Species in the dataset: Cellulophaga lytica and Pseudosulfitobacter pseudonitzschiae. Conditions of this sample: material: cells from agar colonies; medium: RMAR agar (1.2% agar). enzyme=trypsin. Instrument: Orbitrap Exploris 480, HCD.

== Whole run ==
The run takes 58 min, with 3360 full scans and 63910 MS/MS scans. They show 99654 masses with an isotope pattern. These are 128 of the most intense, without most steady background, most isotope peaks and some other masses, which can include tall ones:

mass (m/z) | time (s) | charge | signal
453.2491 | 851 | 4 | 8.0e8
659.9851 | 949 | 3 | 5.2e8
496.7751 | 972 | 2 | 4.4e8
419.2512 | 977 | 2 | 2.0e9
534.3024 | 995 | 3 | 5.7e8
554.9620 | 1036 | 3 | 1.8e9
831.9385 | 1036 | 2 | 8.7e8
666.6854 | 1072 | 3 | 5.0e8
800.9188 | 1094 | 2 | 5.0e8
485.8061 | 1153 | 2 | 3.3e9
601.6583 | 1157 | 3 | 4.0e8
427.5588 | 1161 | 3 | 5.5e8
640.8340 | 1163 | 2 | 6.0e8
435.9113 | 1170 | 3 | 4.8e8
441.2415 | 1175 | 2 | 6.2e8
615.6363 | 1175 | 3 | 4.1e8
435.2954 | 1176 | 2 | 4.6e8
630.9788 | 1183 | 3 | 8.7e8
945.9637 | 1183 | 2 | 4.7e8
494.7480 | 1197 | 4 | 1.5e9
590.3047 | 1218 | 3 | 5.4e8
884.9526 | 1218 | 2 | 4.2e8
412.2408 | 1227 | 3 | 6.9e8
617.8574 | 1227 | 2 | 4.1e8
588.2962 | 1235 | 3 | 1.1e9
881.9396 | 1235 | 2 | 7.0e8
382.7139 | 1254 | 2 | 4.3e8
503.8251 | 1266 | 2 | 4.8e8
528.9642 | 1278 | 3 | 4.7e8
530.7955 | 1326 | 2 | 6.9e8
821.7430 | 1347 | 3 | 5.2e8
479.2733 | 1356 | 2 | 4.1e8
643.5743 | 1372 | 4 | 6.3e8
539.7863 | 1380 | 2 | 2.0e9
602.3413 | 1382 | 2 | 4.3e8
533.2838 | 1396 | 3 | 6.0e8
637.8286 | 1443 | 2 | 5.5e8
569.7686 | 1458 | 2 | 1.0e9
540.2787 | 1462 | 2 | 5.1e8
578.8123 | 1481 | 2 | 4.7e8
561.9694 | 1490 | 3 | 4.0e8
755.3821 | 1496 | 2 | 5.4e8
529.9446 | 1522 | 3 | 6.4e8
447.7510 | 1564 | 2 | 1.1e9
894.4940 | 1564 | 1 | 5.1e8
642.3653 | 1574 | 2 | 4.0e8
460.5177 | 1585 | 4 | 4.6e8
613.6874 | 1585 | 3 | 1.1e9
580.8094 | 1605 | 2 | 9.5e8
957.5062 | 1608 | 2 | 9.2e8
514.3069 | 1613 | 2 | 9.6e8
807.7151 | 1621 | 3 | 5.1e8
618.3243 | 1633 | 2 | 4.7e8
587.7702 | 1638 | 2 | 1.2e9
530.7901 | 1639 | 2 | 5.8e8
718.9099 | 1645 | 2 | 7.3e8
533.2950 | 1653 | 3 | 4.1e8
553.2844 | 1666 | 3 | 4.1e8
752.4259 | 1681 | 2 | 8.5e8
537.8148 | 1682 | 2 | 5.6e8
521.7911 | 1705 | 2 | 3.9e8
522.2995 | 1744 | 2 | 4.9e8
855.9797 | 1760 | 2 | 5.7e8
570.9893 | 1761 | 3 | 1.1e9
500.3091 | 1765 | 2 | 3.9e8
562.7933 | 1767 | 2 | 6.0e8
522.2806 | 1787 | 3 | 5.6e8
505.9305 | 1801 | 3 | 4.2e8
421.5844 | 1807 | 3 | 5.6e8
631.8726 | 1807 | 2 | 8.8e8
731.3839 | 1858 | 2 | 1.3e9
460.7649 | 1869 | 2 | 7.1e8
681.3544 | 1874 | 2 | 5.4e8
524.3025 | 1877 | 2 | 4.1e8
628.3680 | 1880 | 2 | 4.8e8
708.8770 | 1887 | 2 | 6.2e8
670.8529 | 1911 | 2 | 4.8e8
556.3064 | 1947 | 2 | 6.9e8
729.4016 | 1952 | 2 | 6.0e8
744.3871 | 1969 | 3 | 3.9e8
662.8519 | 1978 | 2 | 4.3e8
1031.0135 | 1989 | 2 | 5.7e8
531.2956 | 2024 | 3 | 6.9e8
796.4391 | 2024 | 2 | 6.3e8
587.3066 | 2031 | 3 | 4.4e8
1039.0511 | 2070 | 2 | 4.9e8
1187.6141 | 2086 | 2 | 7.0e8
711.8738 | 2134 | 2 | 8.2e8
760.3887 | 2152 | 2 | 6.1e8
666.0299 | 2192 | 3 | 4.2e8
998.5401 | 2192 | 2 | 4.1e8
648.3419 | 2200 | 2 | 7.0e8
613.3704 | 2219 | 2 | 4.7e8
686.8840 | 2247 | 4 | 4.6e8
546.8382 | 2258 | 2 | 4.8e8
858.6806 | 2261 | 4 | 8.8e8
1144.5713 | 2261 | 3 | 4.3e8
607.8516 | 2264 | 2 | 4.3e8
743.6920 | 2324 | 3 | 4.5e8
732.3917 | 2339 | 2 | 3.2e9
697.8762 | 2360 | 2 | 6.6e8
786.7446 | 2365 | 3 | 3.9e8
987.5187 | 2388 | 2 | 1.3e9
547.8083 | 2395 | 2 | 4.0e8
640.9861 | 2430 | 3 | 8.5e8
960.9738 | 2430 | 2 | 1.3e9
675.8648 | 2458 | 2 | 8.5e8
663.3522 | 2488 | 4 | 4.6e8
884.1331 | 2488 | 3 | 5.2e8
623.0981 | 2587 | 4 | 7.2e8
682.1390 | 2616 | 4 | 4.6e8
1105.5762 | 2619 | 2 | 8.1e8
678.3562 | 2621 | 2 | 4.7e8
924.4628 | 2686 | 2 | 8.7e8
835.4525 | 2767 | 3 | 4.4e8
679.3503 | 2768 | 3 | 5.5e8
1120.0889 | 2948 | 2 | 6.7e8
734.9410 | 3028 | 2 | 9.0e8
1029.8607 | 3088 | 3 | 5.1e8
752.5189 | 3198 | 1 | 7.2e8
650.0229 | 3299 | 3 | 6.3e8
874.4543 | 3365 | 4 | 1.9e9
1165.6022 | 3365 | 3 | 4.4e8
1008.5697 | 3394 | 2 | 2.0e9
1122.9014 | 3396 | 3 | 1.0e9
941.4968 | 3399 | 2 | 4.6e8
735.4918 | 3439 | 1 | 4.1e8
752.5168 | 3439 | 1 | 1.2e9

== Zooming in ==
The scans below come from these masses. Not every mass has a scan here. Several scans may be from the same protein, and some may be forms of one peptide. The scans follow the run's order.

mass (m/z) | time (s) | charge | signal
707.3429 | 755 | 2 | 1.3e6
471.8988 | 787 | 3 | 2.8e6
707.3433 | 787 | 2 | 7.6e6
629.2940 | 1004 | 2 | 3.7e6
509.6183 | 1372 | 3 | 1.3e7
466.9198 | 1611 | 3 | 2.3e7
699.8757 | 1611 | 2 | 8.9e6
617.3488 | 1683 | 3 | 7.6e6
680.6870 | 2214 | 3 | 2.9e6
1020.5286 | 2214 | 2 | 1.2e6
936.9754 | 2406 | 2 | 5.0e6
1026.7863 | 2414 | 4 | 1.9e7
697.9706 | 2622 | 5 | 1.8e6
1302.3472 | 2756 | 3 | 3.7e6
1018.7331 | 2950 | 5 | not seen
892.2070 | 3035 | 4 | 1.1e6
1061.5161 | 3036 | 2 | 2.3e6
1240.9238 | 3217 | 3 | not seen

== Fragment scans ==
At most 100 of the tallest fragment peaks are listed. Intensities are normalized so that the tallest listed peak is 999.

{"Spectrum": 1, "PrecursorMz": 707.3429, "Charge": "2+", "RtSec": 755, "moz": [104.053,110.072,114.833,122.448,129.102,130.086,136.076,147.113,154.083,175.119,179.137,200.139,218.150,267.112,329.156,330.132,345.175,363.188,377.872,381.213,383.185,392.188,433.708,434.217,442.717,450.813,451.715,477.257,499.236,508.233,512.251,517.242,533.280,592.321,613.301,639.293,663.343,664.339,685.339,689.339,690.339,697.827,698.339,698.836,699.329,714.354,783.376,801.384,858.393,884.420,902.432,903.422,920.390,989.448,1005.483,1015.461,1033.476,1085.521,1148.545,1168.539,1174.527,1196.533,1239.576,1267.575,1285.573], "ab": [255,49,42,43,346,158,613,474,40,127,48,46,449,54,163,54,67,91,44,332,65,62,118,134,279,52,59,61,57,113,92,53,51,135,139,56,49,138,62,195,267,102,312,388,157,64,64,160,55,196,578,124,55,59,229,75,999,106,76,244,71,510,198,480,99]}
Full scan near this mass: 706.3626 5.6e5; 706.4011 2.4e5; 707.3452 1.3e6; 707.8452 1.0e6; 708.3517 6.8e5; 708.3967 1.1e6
Fragment annotation: 147.113 is y1+ +K, 218.150 is y2+ +A, 381.213 is y3+ +Y, 512.251 is y4+ +M, 1085.521 is y10+, 329.156 is b3+ +RGD, 613.301 is b6+ +IGN, 714.354 is b7+ +T, 801.384 is b8+ +S, 902.432 is b9+ +T, 451.715 is b9++, 1033.476 is b10+ +M, 517.242 is b10++, 1196.533 is b11+ +Y, 1267.575 is b12+ +A, 129.102 is y1-H2O+, 130.086 is y1-NH3+, 200.139 is y2-H2O+, 1239.576 is y12-H2O+, 783.376 is b8-H2O+, 392.188 is b8-H2O++, 884.420 is b9-H2O+, 442.717 is b9-H2O++, 1015.461 is b10-H2O+, 508.233 is b10-H2O++, 1005.483 is a10+, 1168.539 is a11+, 698.339 is parent-H2O++, 698.836 is parent-NH3++, 104.053 is imm(M), 136.076 is imm(Y)
Possible identities:
#1 RGDIGNTSTMYAK [0.99]
Protein: Orotidine 5'-phosphate decarboxylase (pyrF, F0RI96)

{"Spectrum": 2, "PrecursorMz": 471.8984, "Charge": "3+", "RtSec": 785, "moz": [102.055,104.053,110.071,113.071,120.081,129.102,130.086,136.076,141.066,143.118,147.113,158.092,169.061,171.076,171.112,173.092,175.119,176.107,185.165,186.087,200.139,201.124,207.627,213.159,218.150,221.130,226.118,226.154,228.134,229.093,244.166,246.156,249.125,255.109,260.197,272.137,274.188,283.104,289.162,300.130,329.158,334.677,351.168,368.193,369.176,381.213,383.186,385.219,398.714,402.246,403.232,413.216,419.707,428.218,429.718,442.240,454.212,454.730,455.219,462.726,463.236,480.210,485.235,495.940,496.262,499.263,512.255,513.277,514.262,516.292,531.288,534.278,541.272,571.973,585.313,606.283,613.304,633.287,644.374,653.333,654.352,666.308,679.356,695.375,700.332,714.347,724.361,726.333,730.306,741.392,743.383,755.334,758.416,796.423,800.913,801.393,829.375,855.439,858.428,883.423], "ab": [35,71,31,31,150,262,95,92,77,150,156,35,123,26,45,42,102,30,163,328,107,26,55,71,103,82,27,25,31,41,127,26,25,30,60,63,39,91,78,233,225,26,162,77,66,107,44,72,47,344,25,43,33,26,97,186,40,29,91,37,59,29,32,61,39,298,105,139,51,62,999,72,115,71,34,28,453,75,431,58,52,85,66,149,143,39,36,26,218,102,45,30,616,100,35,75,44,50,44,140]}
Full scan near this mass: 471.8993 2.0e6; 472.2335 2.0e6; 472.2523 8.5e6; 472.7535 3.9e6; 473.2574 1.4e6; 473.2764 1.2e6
Same neutral mass as scan 1, at another charge. Shared peaks include that scan's b3+, b6+, b7+, b8+, y1+, y2+, y3+ and y4+.
Fragment annotation: 147.113 is y1+ +K, 218.150 is y2+ +A, 381.213 is y3+ +Y, 512.255 is y4+ +M, 700.332 is y6+ +ST, 329.158 is b3+ +RGD, 442.240 is b4+ +I, 499.263 is b5+ +G, 613.304 is b6+ +N, 714.347 is b7+ +T, 801.393 is b8+ +S, 129.102 is y1-H2O+, 130.086 is y1-NH3+, 200.139 is y2-H2O+, 201.124 is y2-NH3+, 585.313 is a6+, 104.053 is imm(M), 136.076 is imm(Y)
Possible identities:
#1 RGDIGNTSTMYAK [0.99]
Protein: Orotidine 5'-phosphate decarboxylase (pyrF, F0RI96)
Likely co-fragmented peptide: ANNIELNR (2+), giving 175.119 is y1+, 186.087 is b2+, 289.162 is y2+, 300.130 is b3+, 402.246 is y3+, 413.216 is b4+, 531.288 is y4+, 644.374 is y5+, 758.416 is y6+

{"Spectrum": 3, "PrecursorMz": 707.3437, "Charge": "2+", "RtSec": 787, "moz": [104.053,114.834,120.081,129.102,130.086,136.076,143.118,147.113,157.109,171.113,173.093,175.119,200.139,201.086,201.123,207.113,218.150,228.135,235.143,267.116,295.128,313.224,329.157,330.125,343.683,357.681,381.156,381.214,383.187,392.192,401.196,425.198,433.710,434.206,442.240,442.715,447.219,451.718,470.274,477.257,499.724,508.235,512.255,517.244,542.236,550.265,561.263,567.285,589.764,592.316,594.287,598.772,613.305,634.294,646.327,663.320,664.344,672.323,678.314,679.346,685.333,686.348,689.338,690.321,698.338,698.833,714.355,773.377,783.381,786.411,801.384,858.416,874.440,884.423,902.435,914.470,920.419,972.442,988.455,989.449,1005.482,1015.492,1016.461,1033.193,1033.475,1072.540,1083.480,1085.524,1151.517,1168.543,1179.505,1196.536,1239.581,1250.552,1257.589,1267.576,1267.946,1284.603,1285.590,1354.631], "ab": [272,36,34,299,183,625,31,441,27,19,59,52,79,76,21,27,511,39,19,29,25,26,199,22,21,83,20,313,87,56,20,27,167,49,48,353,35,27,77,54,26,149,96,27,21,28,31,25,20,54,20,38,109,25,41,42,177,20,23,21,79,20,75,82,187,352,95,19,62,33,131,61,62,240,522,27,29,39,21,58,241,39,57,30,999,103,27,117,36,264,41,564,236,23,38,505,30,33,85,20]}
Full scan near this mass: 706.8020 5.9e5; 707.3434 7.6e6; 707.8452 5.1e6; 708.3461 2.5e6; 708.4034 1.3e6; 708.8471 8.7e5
Same neutral mass as scan 2, at another charge and at about the same time. Shared peaks include scan 2's b4+, b6+, b7+, b8+, y1+, y2+, y3+ and y4+.
Fragment annotation: 147.113 is y1+ +K, 218.150 is y2+ +A, 381.214 is y3+ +Y, 512.255 is y4+ +M, 972.442 is y9+, 1085.524 is y10+ +I, 1257.589 is y12+ +GD, 329.157 is b3+ +RGD, 442.240 is b4+ +I, 613.305 is b6+ +GN, 714.355 is b7+ +T, 357.681 is b7++, 801.384 is b8+ +S, 401.196 is b8++, 902.435 is b9+ +T, 451.718 is b9++, 1033.475 is b10+ +M, 517.244 is b10++, 1196.536 is b11+ +Y, 598.772 is b11++, 1267.576 is b12+ +A, 634.294 is b12++, 129.102 is y1-H2O+, 130.086 is y1-NH3+, 200.139 is y2-H2O+, 201.123 is y2-NH3+, 783.381 is b8-H2O+, 392.192 is b8-H2O++, 884.423 is b9-H2O+, 442.715 is b9-H2O++, 508.235 is b10-H2O++, 1179.505 is b11-NH3+, 589.764 is b11-H2O++, 1250.552 is b12-NH3+, 874.440 is a9+, 1005.482 is a10+, 1168.543 is a11+, 1239.581 is a12+, 698.338 is parent-H2O++, 698.833 is parent-NH3++, 143.118 is internal-IG-CO, 171.113 is internal-IG, 104.053 is imm(M), 136.076 is imm(Y)
Possible identities:
#1 RGDIGNTSTMYAK [0.99]
Protein: Orotidine 5'-phosphate decarboxylase (pyrF, F0RI96)

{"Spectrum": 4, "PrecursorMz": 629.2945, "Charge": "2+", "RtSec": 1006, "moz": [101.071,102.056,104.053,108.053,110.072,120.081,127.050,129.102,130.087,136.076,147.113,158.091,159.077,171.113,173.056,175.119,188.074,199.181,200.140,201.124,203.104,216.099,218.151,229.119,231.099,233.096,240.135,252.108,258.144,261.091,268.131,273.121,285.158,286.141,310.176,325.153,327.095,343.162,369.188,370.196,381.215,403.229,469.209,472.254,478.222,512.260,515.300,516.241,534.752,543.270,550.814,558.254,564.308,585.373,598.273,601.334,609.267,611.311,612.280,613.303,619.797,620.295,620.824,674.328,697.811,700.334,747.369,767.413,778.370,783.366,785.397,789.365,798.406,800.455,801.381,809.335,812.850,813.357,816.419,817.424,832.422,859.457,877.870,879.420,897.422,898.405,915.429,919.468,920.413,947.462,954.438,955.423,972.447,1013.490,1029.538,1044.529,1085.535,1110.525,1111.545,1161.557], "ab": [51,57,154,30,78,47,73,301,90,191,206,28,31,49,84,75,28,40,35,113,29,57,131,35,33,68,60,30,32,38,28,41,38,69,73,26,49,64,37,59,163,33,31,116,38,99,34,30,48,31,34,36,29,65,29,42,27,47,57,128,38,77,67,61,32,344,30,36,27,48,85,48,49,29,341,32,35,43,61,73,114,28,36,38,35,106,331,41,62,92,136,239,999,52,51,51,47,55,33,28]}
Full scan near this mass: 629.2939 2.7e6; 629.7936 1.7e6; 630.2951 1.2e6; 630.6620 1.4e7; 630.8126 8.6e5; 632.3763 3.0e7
Compared with scan 1, this peptide measures about 156.10 Da lighter. Recurring here: scan 1's y1+, y2+, y3+, y4+ and y10+. Shifted by that mass: that scan's b3+ to 173.056 (b2+ here), b7+ to 558.254 (b6+ here).
Fragment annotation: 147.113 is y1+ +K, 218.151 is y2+ +A, 381.215 is y3+ +Y, 512.260 is y4+ +M, 613.303 is y5+ +T, 700.334 is y6+ +S, 801.381 is y7+ +T, 915.429 is y8+ +N, 972.447 is y9+ +G, 1085.535 is y10+ +I, 543.270 is y10++, 173.056 is b2+ +GD, 286.141 is b3+ +I, 343.162 is b4+ +G, 558.254 is b6+ +NT, 129.102 is y1-H2O+, 130.087 is y1-NH3+, 200.140 is y2-H2O+, 201.124 is y2-NH3+, 783.366 is y7-H2O+, 897.422 is y8-H2O+, 898.405 is y8-NH3+, 954.438 is y9-H2O+, 955.423 is y9-NH3+, 534.752 is y10-NH3++, 268.131 is b3-H2O+, 325.153 is b4-H2O+, 258.144 is a3+, 620.295 is parent-H2O++, 171.113 is internal-IG, 216.099 is internal-NT, 229.119 is internal-DI, 233.096 is internal-TM, 273.121 is internal-GNT, 285.158 is internal-IGN, 104.053 is imm(M), 136.076 is imm(Y)
Possible identities:
#1 GDIGNTSTMYAK [0.99]
Protein: Orotidine 5'-phosphate decarboxylase (pyrF, F0RI96)

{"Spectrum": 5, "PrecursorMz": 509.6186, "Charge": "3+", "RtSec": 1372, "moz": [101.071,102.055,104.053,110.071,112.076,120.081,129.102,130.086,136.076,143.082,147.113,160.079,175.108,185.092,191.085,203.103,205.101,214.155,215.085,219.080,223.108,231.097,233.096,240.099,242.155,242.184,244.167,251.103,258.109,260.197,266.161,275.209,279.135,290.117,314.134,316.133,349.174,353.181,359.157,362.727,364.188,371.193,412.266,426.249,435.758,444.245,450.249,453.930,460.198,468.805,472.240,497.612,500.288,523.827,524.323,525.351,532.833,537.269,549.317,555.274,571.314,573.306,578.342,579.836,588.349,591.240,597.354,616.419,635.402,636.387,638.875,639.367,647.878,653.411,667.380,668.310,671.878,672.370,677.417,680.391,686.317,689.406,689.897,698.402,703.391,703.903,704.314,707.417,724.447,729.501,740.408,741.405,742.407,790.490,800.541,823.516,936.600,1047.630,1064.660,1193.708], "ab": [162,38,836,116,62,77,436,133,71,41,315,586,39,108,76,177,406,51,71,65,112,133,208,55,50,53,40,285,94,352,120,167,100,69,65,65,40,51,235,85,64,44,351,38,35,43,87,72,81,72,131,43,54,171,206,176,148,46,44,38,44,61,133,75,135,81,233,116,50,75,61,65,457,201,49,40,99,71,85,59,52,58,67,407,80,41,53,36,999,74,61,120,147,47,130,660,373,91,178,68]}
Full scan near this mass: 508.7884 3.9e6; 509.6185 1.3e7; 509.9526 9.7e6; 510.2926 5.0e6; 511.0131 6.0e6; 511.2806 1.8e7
Fragment annotation: 147.113 is y1+ +K, 275.209 is y2+ +K, 412.266 is y3+ +H, 525.351 is y4+ +I, 653.411 is y5+ +Q, 724.447 is y6+ +A, 362.727 is y6++, 823.516 is y7+ +V, 936.600 is y8+ +L, 468.805 is y8++, 1064.660 is y9+ +Q, 532.833 is y9++, 1193.708 is y10+ +E, 597.354 is y10++, 647.878 is y11++ +T, 698.402 is y12++ +T, 233.096 is b2+ +MT, 591.240 is b5+ +TEQ, 129.102 is y1-H2O+, 130.086 is y1-NH3+, 636.387 is y5-NH3+, 707.417 is y6-NH3+, 1047.630 is y9-NH3+, 524.323 is y9-NH3++, 588.349 is y10-H2O++, 638.875 is y11-H2O++, 639.367 is y11-NH3++, 215.085 is b2-H2O+, 316.133 is b3-H2O+, 686.317 is b6-H2O+, 205.101 is a2+, 175.108 is internal-TT-CO, 185.092 is internal-TT-H2O, 203.103 is internal-TT, 231.097 is internal-TE, 240.099 is internal-EQ-H2O, 258.109 is internal-EQ, 266.161 is internal-HK, 353.181 is internal-EQL-H2O, 359.157 is internal-TEQ, 371.193 is internal-EQL, 450.249 is internal-AQIH, 472.240 is internal-TEQL, 101.071 is imm(Q), 102.055 is imm(E), 104.053 is imm(M), 110.071 is imm(H)
Possible identities:
#1 MTTEQLVAQIHKK [0.99]
Protein: Orotidine 5'-phosphate decarboxylase (pyrF, F0RI96)

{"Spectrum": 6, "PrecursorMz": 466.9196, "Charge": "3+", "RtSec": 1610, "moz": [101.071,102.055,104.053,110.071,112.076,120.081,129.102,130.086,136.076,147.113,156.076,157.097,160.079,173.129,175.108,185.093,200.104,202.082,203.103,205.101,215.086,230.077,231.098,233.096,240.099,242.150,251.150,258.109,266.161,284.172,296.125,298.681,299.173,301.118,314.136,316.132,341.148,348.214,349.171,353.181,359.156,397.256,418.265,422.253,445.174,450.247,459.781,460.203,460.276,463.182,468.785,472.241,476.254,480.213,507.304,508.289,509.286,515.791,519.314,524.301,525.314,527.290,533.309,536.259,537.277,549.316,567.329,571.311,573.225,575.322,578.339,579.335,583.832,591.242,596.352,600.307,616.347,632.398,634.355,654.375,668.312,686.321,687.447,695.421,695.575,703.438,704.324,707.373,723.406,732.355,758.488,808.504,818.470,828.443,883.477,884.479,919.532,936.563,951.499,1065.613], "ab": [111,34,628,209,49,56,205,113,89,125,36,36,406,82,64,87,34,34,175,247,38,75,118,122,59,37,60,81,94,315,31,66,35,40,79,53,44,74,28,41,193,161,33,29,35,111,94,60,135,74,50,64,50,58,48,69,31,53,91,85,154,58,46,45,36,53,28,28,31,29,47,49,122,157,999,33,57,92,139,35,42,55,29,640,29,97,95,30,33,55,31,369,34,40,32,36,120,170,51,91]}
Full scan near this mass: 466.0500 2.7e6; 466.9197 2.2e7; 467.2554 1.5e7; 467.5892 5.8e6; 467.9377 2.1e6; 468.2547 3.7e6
Compared with scan 5, this peptide measures about 128.10 Da lighter. Shared peaks include scan 5's b2+, b5+ and y1+. Shifted by that mass, divided by the ion's charge: scan 5's y3+ to 284.172 (y2+ here), y4+ to 397.256 (y3+ here), y5+ to 525.314 (y4+ here), y6+ to 596.352 (y5+ here), y6++ to 298.681 (y5++ here).
Fragment annotation: 147.113 is y1+ +K, 284.172 is y2+ +H, 397.256 is y3+ +I, 525.314 is y4+ +Q, 596.352 is y5+ +A, 298.681 is y5++, 695.421 is y6+ +V, 348.214 is y6++, 808.504 is y7+ +L, 936.563 is y8+ +Q, 468.785 is y8++, 1065.613 is y9+ +E, 533.309 is y9++, 583.832 is y10++ +T, 634.355 is y11++ +T, 233.096 is b2+ +MT, 463.182 is b4+ +TE, 591.242 is b5+ +Q, 704.324 is b6+ +L, 129.102 is y1-H2O+, 130.086 is y1-NH3+, 266.161 is y2-H2O+, 507.304 is y4-H2O+, 508.289 is y4-NH3+, 919.532 is y8-NH3+, 460.276 is y8-NH3++, 524.301 is y9-H2O++, 575.322 is y10-NH3++, 215.086 is b2-H2O+, 316.132 is b3-H2O+, 445.174 is b4-H2O+, 686.321 is b6-H2O+, 205.101 is a2+, 175.108 is internal-TT-CO, 185.093 is internal-TT-H2O, 200.104 is internal-AQ, 203.103 is internal-TT, 231.098 is internal-TE, 240.099 is internal-EQ-H2O, 242.150 is internal-QL, 251.150 is internal-IH, 258.109 is internal-EQ, 299.173 is internal-VAQ, 341.148 is internal-TEQ-H2O, 359.156 is internal-TEQ, 450.247 is internal-AQIH, 460.203 is internal-TTEQ, 472.241 is internal-TEQL, 101.071 is imm(Q), 102.055 is imm(E), 104.053 is imm(M), 110.071 is imm(H)
Possible identities:
#1 MTTEQLVAQIHK [0.99]
Protein: Orotidine 5'-phosphate decarboxylase (pyrF, F0RI96)

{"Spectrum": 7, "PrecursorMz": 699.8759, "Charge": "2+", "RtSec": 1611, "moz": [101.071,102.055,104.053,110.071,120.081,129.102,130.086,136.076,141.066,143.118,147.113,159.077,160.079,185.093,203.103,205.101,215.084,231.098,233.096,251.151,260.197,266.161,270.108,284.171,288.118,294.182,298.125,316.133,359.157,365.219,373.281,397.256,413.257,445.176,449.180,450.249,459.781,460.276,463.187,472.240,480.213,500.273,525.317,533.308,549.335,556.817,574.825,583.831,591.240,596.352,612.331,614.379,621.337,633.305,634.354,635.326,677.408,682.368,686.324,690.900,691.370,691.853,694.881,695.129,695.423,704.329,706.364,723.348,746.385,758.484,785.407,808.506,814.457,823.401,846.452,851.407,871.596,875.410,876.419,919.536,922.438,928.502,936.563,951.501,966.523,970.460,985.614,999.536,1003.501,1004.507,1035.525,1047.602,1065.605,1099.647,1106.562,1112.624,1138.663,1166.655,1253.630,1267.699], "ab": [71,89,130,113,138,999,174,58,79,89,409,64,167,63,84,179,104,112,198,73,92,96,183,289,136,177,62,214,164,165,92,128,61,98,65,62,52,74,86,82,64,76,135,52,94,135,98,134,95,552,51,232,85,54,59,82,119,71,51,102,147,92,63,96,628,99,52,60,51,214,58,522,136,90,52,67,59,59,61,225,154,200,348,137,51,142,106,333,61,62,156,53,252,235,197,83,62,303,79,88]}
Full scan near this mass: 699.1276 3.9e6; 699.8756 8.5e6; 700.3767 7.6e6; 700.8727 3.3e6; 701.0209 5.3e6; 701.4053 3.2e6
Same neutral mass as scan 6, in a different charge state and at about the same time. The peaks in common include scan 6's y5+, y6+, y7+, y8+, y9+, y9++, y10++ and y11++.
Fragment annotation: 147.113 is y1+ +K, 284.171 is y2+ +H, 397.256 is y3+ +I, 525.317 is y4+ +Q, 596.352 is y5+ +A, 695.423 is y6+ +V, 808.506 is y7+ +L, 936.563 is y8+ +Q, 1065.605 is y9+ +E, 533.308 is y9++, 1166.655 is y10+ +T, 583.831 is y10++, 1267.699 is y11+ +T, 634.354 is y11++, 233.096 is b2+ +MT, 463.187 is b4+ +TE, 591.240 is b5+ +Q, 704.329 is b6+ +L, 129.102 is y1-H2O+, 130.086 is y1-NH3+, 266.161 is y2-H2O+, 919.536 is y8-NH3+, 460.276 is y8-NH3++, 1047.602 is y9-H2O+, 574.825 is y10-H2O++, 215.084 is b2-H2O+, 316.133 is b3-H2O+, 445.176 is b4-H2O+, 686.324 is b6-H2O+, 205.101 is a2+, 185.093 is internal-TT-H2O, 203.103 is internal-TT, 231.098 is internal-TE, 251.151 is internal-IH, 359.157 is internal-TEQ, 450.249 is internal-AQIH, 472.240 is internal-TEQL, 101.071 is imm(Q), 102.055 is imm(E), 104.053 is imm(M), 110.071 is imm(H)
Possible identities:
#1 MTTEQLVAQIHK [0.99]
Protein: Orotidine 5'-phosphate decarboxylase (pyrF, F0RI96)

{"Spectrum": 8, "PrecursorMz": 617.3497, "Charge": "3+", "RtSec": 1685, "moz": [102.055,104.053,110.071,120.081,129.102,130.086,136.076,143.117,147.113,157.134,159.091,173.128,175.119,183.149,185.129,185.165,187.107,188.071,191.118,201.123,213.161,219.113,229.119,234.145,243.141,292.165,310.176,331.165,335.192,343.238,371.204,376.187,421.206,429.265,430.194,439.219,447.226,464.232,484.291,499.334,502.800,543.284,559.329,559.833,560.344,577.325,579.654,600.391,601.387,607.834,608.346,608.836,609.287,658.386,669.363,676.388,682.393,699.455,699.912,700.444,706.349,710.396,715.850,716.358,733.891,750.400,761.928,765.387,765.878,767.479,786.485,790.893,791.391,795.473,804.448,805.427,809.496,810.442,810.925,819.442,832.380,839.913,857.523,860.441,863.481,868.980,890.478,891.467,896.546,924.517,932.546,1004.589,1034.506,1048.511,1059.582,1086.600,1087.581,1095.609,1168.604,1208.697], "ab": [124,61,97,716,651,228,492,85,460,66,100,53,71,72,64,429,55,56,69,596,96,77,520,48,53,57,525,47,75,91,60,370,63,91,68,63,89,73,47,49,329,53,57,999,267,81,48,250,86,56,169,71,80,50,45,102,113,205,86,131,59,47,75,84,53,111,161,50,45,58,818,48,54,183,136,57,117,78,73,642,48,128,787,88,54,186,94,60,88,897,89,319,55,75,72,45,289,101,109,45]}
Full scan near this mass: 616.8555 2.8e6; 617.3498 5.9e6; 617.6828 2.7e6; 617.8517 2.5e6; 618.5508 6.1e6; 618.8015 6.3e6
Fragment annotation: 147.113 is y1+ +K, 234.145 is y2+ +S, 335.192 is y3+ +T, 464.232 is y4+ +E, 577.325 is y5+ +L, 676.388 is y6+ +V, 804.448 is y7+ +Q, 932.546 is y8+ +K, 1095.609 is y9+ +Y, 1208.697 is y10+ +L, 669.363 is y11++ +E, 761.928 is y13++ +GK, 819.442 is y14++ +D, 868.980 is y15++ +V, 579.654 is y15+++, 213.161 is b2+ +LV, 129.102 is y1-H2O+, 130.086 is y1-NH3+, 159.091 is y3-H2O++, 658.386 is y6-H2O+, 810.442 is y14-H2O++, 810.925 is y14-NH3++, 310.176 is b3-H2O+, 185.165 is a2+, 430.194 is internal-DGKE, 102.055 is imm(E), 136.076 is imm(Y)
Possible identities:
#1 LVDGKELYKQVLETSK [0.99]
Protein: Orotidine 5'-phosphate decarboxylase (pyrF, F0RI96)

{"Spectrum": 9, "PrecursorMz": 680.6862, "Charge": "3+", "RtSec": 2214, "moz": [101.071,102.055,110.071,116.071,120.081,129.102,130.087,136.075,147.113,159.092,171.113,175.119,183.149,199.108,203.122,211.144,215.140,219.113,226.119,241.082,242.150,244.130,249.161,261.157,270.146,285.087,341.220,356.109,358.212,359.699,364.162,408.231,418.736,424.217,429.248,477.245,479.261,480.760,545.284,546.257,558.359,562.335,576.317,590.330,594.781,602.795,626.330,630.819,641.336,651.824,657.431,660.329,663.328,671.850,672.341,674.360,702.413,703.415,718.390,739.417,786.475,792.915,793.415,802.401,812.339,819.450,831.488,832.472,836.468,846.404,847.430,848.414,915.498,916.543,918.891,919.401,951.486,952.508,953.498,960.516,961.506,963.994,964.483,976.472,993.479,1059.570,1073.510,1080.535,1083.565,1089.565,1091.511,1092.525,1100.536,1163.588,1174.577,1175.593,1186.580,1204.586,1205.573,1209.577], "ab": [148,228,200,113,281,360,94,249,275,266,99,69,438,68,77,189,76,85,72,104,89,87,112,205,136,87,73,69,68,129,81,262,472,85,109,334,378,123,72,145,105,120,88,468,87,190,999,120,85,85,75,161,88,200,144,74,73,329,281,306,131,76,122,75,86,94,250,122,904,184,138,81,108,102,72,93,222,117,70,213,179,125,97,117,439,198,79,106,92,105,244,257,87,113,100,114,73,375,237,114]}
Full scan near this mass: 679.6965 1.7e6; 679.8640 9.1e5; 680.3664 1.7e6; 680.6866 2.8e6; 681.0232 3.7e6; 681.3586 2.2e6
Fragment annotation: 147.113 is y1+ +K, 261.157 is y2+ +N, 408.231 is y3+ +F, 479.261 is y4+ +A, 626.330 is y5+ +F, 739.417 is y6+ +I, 836.468 is y7+ +P, 418.736 is y7++, 951.486 is y8+ +D, 1080.535 is y9+ +E, 1209.577 is y10+ +E, 963.994 is y16++, 211.144 is b2+ +IP, 477.245 is b4+ +EH, 590.330 is b5+ +L, 703.415 is b6+ +L, 960.516 is b8+ +QE, 480.760 is b8++, 1089.565 is b9+ +E, 545.284 is b9++, 1204.586 is b10+ +D, 602.795 is b10++, 129.102 is y1-H2O+, 130.087 is y1-NH3+, 244.130 is y2-NH3+, 819.450 is y7-NH3+, 660.329 is y11-H2O++, 1186.580 is b10-H2O+, 183.149 is a2+, 562.335 is a5+, 219.113 is internal-FA, 242.150 is internal-LQ, 358.212 is internal-PIF, 364.162 is internal-PEH, 429.248 is internal-PIFA, 576.317 is internal-PIFAF, 718.390 is internal-PEHLLQ, 101.071 is imm(Q), 102.055 is imm(E), 110.071 is imm(H), 120.081 is imm(F)
Possible identities:
#1 IPEHLLQEEDPIFAFNK [0.99]
Protein: Orotidine 5'-phosphate decarboxylase (pyrF, F0RI96)

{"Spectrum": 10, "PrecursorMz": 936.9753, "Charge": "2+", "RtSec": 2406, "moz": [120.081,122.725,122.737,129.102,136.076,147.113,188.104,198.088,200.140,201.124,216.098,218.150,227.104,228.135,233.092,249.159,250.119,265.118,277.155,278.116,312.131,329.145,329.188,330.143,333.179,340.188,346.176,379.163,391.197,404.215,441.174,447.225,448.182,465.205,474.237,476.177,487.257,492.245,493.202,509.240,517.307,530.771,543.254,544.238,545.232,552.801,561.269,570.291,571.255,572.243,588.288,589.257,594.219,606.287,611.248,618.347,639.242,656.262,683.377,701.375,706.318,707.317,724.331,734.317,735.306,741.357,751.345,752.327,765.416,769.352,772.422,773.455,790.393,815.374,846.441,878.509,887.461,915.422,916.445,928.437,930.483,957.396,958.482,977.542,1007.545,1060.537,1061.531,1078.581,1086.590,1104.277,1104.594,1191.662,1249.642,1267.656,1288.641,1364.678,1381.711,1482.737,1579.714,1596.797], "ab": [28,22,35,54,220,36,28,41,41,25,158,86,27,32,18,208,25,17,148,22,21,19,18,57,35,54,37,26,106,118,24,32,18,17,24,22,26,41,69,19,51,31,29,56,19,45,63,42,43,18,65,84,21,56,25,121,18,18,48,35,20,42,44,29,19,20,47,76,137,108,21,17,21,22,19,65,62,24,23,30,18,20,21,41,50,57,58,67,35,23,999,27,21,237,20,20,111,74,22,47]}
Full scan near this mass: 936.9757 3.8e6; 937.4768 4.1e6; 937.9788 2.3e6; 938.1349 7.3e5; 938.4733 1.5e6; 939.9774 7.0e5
Fragment annotation: 147.113 is y1+ +K, 218.150 is y2+ +A, 333.179 is y3+ +D, 404.215 is y4+ +A, 618.347 is y6+ +TI, 765.416 is y7+ +F, 878.509 is y8+ +I, 1007.545 is y9+ +E, 1104.594 is y10+ +P, 552.801 is y10++, 1267.656 is y11+ +Y, 1381.711 is y12+ +N, 1482.737 is y13+ +T, 1596.797 is y14+ +N, 277.155 is b2+ +YL, 391.197 is b3+ +N, 492.245 is b4+ +T, 606.287 is b5+ +N, 769.352 is b6+ +Y, 129.102 is y1-H2O+, 200.140 is y2-H2O+, 201.124 is y2-NH3+, 1086.590 is y10-H2O+, 1249.642 is y11-H2O+, 1364.678 is y12-NH3+, 790.393 is y14-NH3++, 846.441 is y15-H2O++, 474.237 is b4-H2O+, 589.257 is b5-NH3+, 751.345 is b6-H2O+, 752.327 is b6-NH3+, 249.159 is a2+, 741.357 is a6+, 188.104 is internal-NT-CO, 198.088 is internal-NT-H2O, 216.098 is internal-NT, 227.104 is internal-PE, 228.135 is internal-LN, 250.119 is internal-NY-CO, 278.116 is internal-NY, 312.131 is internal-NTN-H2O, 330.143 is internal-NTN, 340.188 is internal-PEI, 379.163 is internal-TNY, 487.257 is internal-PEIF, 493.202 is internal-NTNY, 120.081 is imm(F), 136.076 is imm(Y)
Possible identities:
#1 YLNTNYPEIFTIADAK [0.99]
Protein: Orotidine 5'-phosphate decarboxylase (pyrF, F0RI96)

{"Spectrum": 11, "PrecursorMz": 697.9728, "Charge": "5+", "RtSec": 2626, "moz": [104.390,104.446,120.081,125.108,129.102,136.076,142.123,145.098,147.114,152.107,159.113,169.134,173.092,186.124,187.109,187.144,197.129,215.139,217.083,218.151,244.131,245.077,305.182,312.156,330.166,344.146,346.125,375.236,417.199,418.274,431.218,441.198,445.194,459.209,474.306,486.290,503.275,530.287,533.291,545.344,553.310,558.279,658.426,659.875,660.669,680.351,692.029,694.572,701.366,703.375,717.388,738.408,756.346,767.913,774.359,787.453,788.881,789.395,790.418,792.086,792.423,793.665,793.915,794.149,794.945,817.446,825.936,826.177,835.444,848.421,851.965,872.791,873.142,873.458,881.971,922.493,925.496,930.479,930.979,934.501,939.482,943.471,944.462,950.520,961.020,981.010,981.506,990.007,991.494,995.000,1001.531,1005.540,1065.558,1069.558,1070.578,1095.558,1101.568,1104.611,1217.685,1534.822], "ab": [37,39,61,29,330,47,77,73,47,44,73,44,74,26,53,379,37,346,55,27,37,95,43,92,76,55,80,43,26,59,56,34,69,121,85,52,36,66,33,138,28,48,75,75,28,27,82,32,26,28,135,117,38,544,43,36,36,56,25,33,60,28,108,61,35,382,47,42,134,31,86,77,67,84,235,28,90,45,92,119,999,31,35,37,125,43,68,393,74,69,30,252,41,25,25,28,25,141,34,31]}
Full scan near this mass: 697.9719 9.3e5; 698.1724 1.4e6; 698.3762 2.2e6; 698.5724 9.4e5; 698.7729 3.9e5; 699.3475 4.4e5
Fragment annotation: none
Possible identities: unidentified

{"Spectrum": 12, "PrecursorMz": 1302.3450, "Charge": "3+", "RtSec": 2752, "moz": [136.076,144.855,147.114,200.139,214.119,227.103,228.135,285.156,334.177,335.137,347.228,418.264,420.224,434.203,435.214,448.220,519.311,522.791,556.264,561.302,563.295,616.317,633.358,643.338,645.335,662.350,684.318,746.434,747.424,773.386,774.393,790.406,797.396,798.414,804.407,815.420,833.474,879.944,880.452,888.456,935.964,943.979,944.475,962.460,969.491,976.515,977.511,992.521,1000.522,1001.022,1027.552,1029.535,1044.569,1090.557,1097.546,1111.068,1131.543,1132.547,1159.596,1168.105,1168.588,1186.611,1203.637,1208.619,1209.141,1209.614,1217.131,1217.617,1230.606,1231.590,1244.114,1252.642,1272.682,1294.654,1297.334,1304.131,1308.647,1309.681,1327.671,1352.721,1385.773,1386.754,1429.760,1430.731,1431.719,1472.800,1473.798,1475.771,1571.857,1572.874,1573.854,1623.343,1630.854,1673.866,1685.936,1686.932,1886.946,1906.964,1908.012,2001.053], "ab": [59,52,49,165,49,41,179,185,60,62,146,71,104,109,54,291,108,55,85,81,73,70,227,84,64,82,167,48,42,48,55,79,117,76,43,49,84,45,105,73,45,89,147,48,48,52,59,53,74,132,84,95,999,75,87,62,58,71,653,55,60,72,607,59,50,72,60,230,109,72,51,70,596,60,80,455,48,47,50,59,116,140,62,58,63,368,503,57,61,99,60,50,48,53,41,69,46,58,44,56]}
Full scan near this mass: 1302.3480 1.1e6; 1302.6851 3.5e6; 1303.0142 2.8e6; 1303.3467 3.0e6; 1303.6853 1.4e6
Fragment annotation: none
Possible identities: unknown

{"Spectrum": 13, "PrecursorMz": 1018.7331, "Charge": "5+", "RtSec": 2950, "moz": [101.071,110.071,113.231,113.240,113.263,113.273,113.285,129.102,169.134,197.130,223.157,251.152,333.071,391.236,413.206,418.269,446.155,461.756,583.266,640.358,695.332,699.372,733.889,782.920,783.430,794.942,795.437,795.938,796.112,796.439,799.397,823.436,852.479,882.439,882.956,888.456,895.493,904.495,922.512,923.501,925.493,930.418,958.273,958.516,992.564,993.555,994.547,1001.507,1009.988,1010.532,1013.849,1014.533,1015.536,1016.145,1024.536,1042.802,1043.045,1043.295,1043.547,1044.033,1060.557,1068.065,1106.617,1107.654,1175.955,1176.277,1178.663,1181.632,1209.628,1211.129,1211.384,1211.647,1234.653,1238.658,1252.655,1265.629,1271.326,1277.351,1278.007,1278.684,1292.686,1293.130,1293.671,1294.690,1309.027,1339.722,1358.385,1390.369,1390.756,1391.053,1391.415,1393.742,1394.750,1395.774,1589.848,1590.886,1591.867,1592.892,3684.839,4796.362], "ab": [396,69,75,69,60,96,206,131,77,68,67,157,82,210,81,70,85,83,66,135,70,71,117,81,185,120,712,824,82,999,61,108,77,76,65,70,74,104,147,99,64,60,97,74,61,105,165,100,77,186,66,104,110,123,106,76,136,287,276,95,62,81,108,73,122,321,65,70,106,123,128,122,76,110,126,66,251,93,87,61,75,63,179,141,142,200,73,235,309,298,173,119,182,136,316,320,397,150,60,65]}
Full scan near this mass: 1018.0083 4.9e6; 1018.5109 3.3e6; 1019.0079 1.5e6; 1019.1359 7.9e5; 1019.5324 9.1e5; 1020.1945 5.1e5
Fragment annotation: none
Possible identities: no reliable match

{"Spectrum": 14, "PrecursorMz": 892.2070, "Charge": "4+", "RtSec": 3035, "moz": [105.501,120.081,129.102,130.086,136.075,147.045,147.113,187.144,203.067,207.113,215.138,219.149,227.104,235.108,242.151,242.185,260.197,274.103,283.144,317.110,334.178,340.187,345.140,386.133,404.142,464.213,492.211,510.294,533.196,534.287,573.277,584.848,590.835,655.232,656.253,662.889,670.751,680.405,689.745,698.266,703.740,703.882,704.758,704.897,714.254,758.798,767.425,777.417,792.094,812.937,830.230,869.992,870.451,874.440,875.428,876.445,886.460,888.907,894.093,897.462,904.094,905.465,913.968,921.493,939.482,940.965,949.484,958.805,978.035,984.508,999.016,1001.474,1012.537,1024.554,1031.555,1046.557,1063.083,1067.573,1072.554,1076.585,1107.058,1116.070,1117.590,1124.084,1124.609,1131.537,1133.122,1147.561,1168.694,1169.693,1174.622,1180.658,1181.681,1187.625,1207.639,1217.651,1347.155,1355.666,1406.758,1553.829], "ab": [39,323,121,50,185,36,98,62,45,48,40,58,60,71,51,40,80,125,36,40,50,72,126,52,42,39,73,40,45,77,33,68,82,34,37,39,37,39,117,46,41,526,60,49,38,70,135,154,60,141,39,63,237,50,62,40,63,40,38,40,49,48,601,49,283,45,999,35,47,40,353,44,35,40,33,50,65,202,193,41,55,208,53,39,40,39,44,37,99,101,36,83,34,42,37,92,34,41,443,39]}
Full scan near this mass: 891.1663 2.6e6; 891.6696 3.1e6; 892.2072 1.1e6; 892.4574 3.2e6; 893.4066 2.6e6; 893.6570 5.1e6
Fragment annotation: none
Possible identities: no reliable match

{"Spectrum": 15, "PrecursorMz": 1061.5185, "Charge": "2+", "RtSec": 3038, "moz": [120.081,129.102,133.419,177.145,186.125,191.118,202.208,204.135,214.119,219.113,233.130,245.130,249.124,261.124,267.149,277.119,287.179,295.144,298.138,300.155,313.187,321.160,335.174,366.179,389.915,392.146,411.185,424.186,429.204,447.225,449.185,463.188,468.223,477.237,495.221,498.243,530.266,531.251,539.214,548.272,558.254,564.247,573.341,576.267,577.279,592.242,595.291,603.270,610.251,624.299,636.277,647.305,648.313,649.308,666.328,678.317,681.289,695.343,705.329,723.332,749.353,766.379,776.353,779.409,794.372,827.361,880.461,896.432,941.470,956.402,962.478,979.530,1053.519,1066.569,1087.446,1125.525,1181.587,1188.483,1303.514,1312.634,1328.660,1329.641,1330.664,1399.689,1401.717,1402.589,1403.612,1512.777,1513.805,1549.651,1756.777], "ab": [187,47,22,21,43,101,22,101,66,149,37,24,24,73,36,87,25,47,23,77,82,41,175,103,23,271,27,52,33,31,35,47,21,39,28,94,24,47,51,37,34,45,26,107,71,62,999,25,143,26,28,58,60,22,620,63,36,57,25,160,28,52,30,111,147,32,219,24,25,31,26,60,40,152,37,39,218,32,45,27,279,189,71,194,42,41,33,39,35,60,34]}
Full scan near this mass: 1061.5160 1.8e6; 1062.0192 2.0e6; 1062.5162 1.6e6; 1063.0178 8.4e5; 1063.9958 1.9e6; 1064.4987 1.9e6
Fragment annotation: 204.135 is y2+ +GK, 335.174 is y3+ +M, 498.243 is y4+ +Y, 595.291 is y5+ +P, 666.328 is y6+ +A, 779.409 is y7+ +I, 880.461 is y8+ +T, 979.530 is y9+ +V, 1066.569 is y10+ +S, 1181.587 is y11+ +D, 1328.660 is y12+ +F, 1399.689 is y13+ +A, 1512.777 is y14+ +L, 219.113 is b2+ +AF, 366.179 is b3+ +F, 495.221 is b4+ +E, 610.251 is b5+ +D, 723.332 is b6+ +L, 794.372 is b7+ +A, 129.102 is y1-H2O+, 186.125 is y2-H2O+, 649.308 is y6-NH3+, 592.242 is b5-H2O+, 705.329 is b6-H2O+, 776.353 is b7-H2O+, 191.118 is a2+, 695.343 is a6+, 766.379 is a7+, 233.130 is internal-PY-CO, 249.124 is internal-FE-CO, 261.124 is internal-PY, 267.149 is internal-FF-CO, 277.119 is internal-FE, 295.144 is internal-FF, 300.155 is internal-DLA, 392.146 is internal-FED, 424.186 is internal-FFE, 447.225 is internal-DLAF, 449.185 is internal-PYMG, 539.214 is internal-FFED, 120.081 is imm(F)
Possible identities:
#1 AFFEDLAFDSVTIAPYMGK [0.99]
Protein: Orotidine 5'-phosphate decarboxylase (pyrF, F0RI96)
Likely co-fragmented peptide: NVVFLFVDTMESGDYETR (2+), giving 214.119 is b2+, 313.187 is b3+, 573.341 is b5+, 956.402 is y8+, 1188.483 is y10+, 1303.514 is y11+, 1549.651 is y13+

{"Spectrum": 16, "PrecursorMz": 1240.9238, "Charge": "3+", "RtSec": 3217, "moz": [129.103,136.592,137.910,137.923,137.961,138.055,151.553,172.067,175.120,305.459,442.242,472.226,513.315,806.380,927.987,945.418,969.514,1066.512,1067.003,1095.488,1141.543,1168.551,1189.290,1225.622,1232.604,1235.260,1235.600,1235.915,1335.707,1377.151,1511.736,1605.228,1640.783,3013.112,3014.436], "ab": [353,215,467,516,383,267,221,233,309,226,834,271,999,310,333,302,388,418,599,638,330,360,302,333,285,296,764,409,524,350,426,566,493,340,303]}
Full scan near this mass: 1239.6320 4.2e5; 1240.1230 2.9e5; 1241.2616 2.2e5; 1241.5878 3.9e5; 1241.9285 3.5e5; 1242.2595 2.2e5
Fragment annotation: none
Possible identities: none found

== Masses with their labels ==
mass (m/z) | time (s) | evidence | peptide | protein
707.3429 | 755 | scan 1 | RGDIGNTSTMYAK | pyrF
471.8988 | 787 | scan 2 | RGDIGNTSTMYAK | pyrF
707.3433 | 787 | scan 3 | RGDIGNTSTMYAK | pyrF
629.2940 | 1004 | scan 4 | GDIGNTSTMYAK | pyrF
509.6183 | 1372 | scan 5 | MTTEQLVAQIHKK | pyrF
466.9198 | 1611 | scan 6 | MTTEQLVAQIHK | pyrF
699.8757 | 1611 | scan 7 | MTTEQLVAQIHK | pyrF
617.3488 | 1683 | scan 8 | LVDGKELYKQVLETSK | pyrF
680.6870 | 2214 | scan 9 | IPEHLLQEEDPIFAFNK | pyrF
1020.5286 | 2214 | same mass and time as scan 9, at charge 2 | IPEHLLQEEDPIFAFNK | pyrF
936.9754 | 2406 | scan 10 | YLNTNYPEIFTIADAK | pyrF
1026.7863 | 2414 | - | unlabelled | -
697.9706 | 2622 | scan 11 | unlabelled | -
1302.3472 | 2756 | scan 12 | unlabelled | -
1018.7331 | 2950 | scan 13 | unlabelled | -
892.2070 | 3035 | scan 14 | unlabelled | -
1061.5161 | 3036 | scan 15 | AFFEDLAFDSVTIAPYMGK | pyrF
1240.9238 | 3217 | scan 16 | unlabelled | -

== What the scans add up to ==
- Scans 1, 2, 3, 4, 5, 6, 7, 8, 9, 10 and 15: 8 peptides of Orotidine 5'-phosphate decarboxylase (pyrF, F0RI96). These scans cover residues 1-13, 28-44, 81-128 and 160-175 of its 273 residues.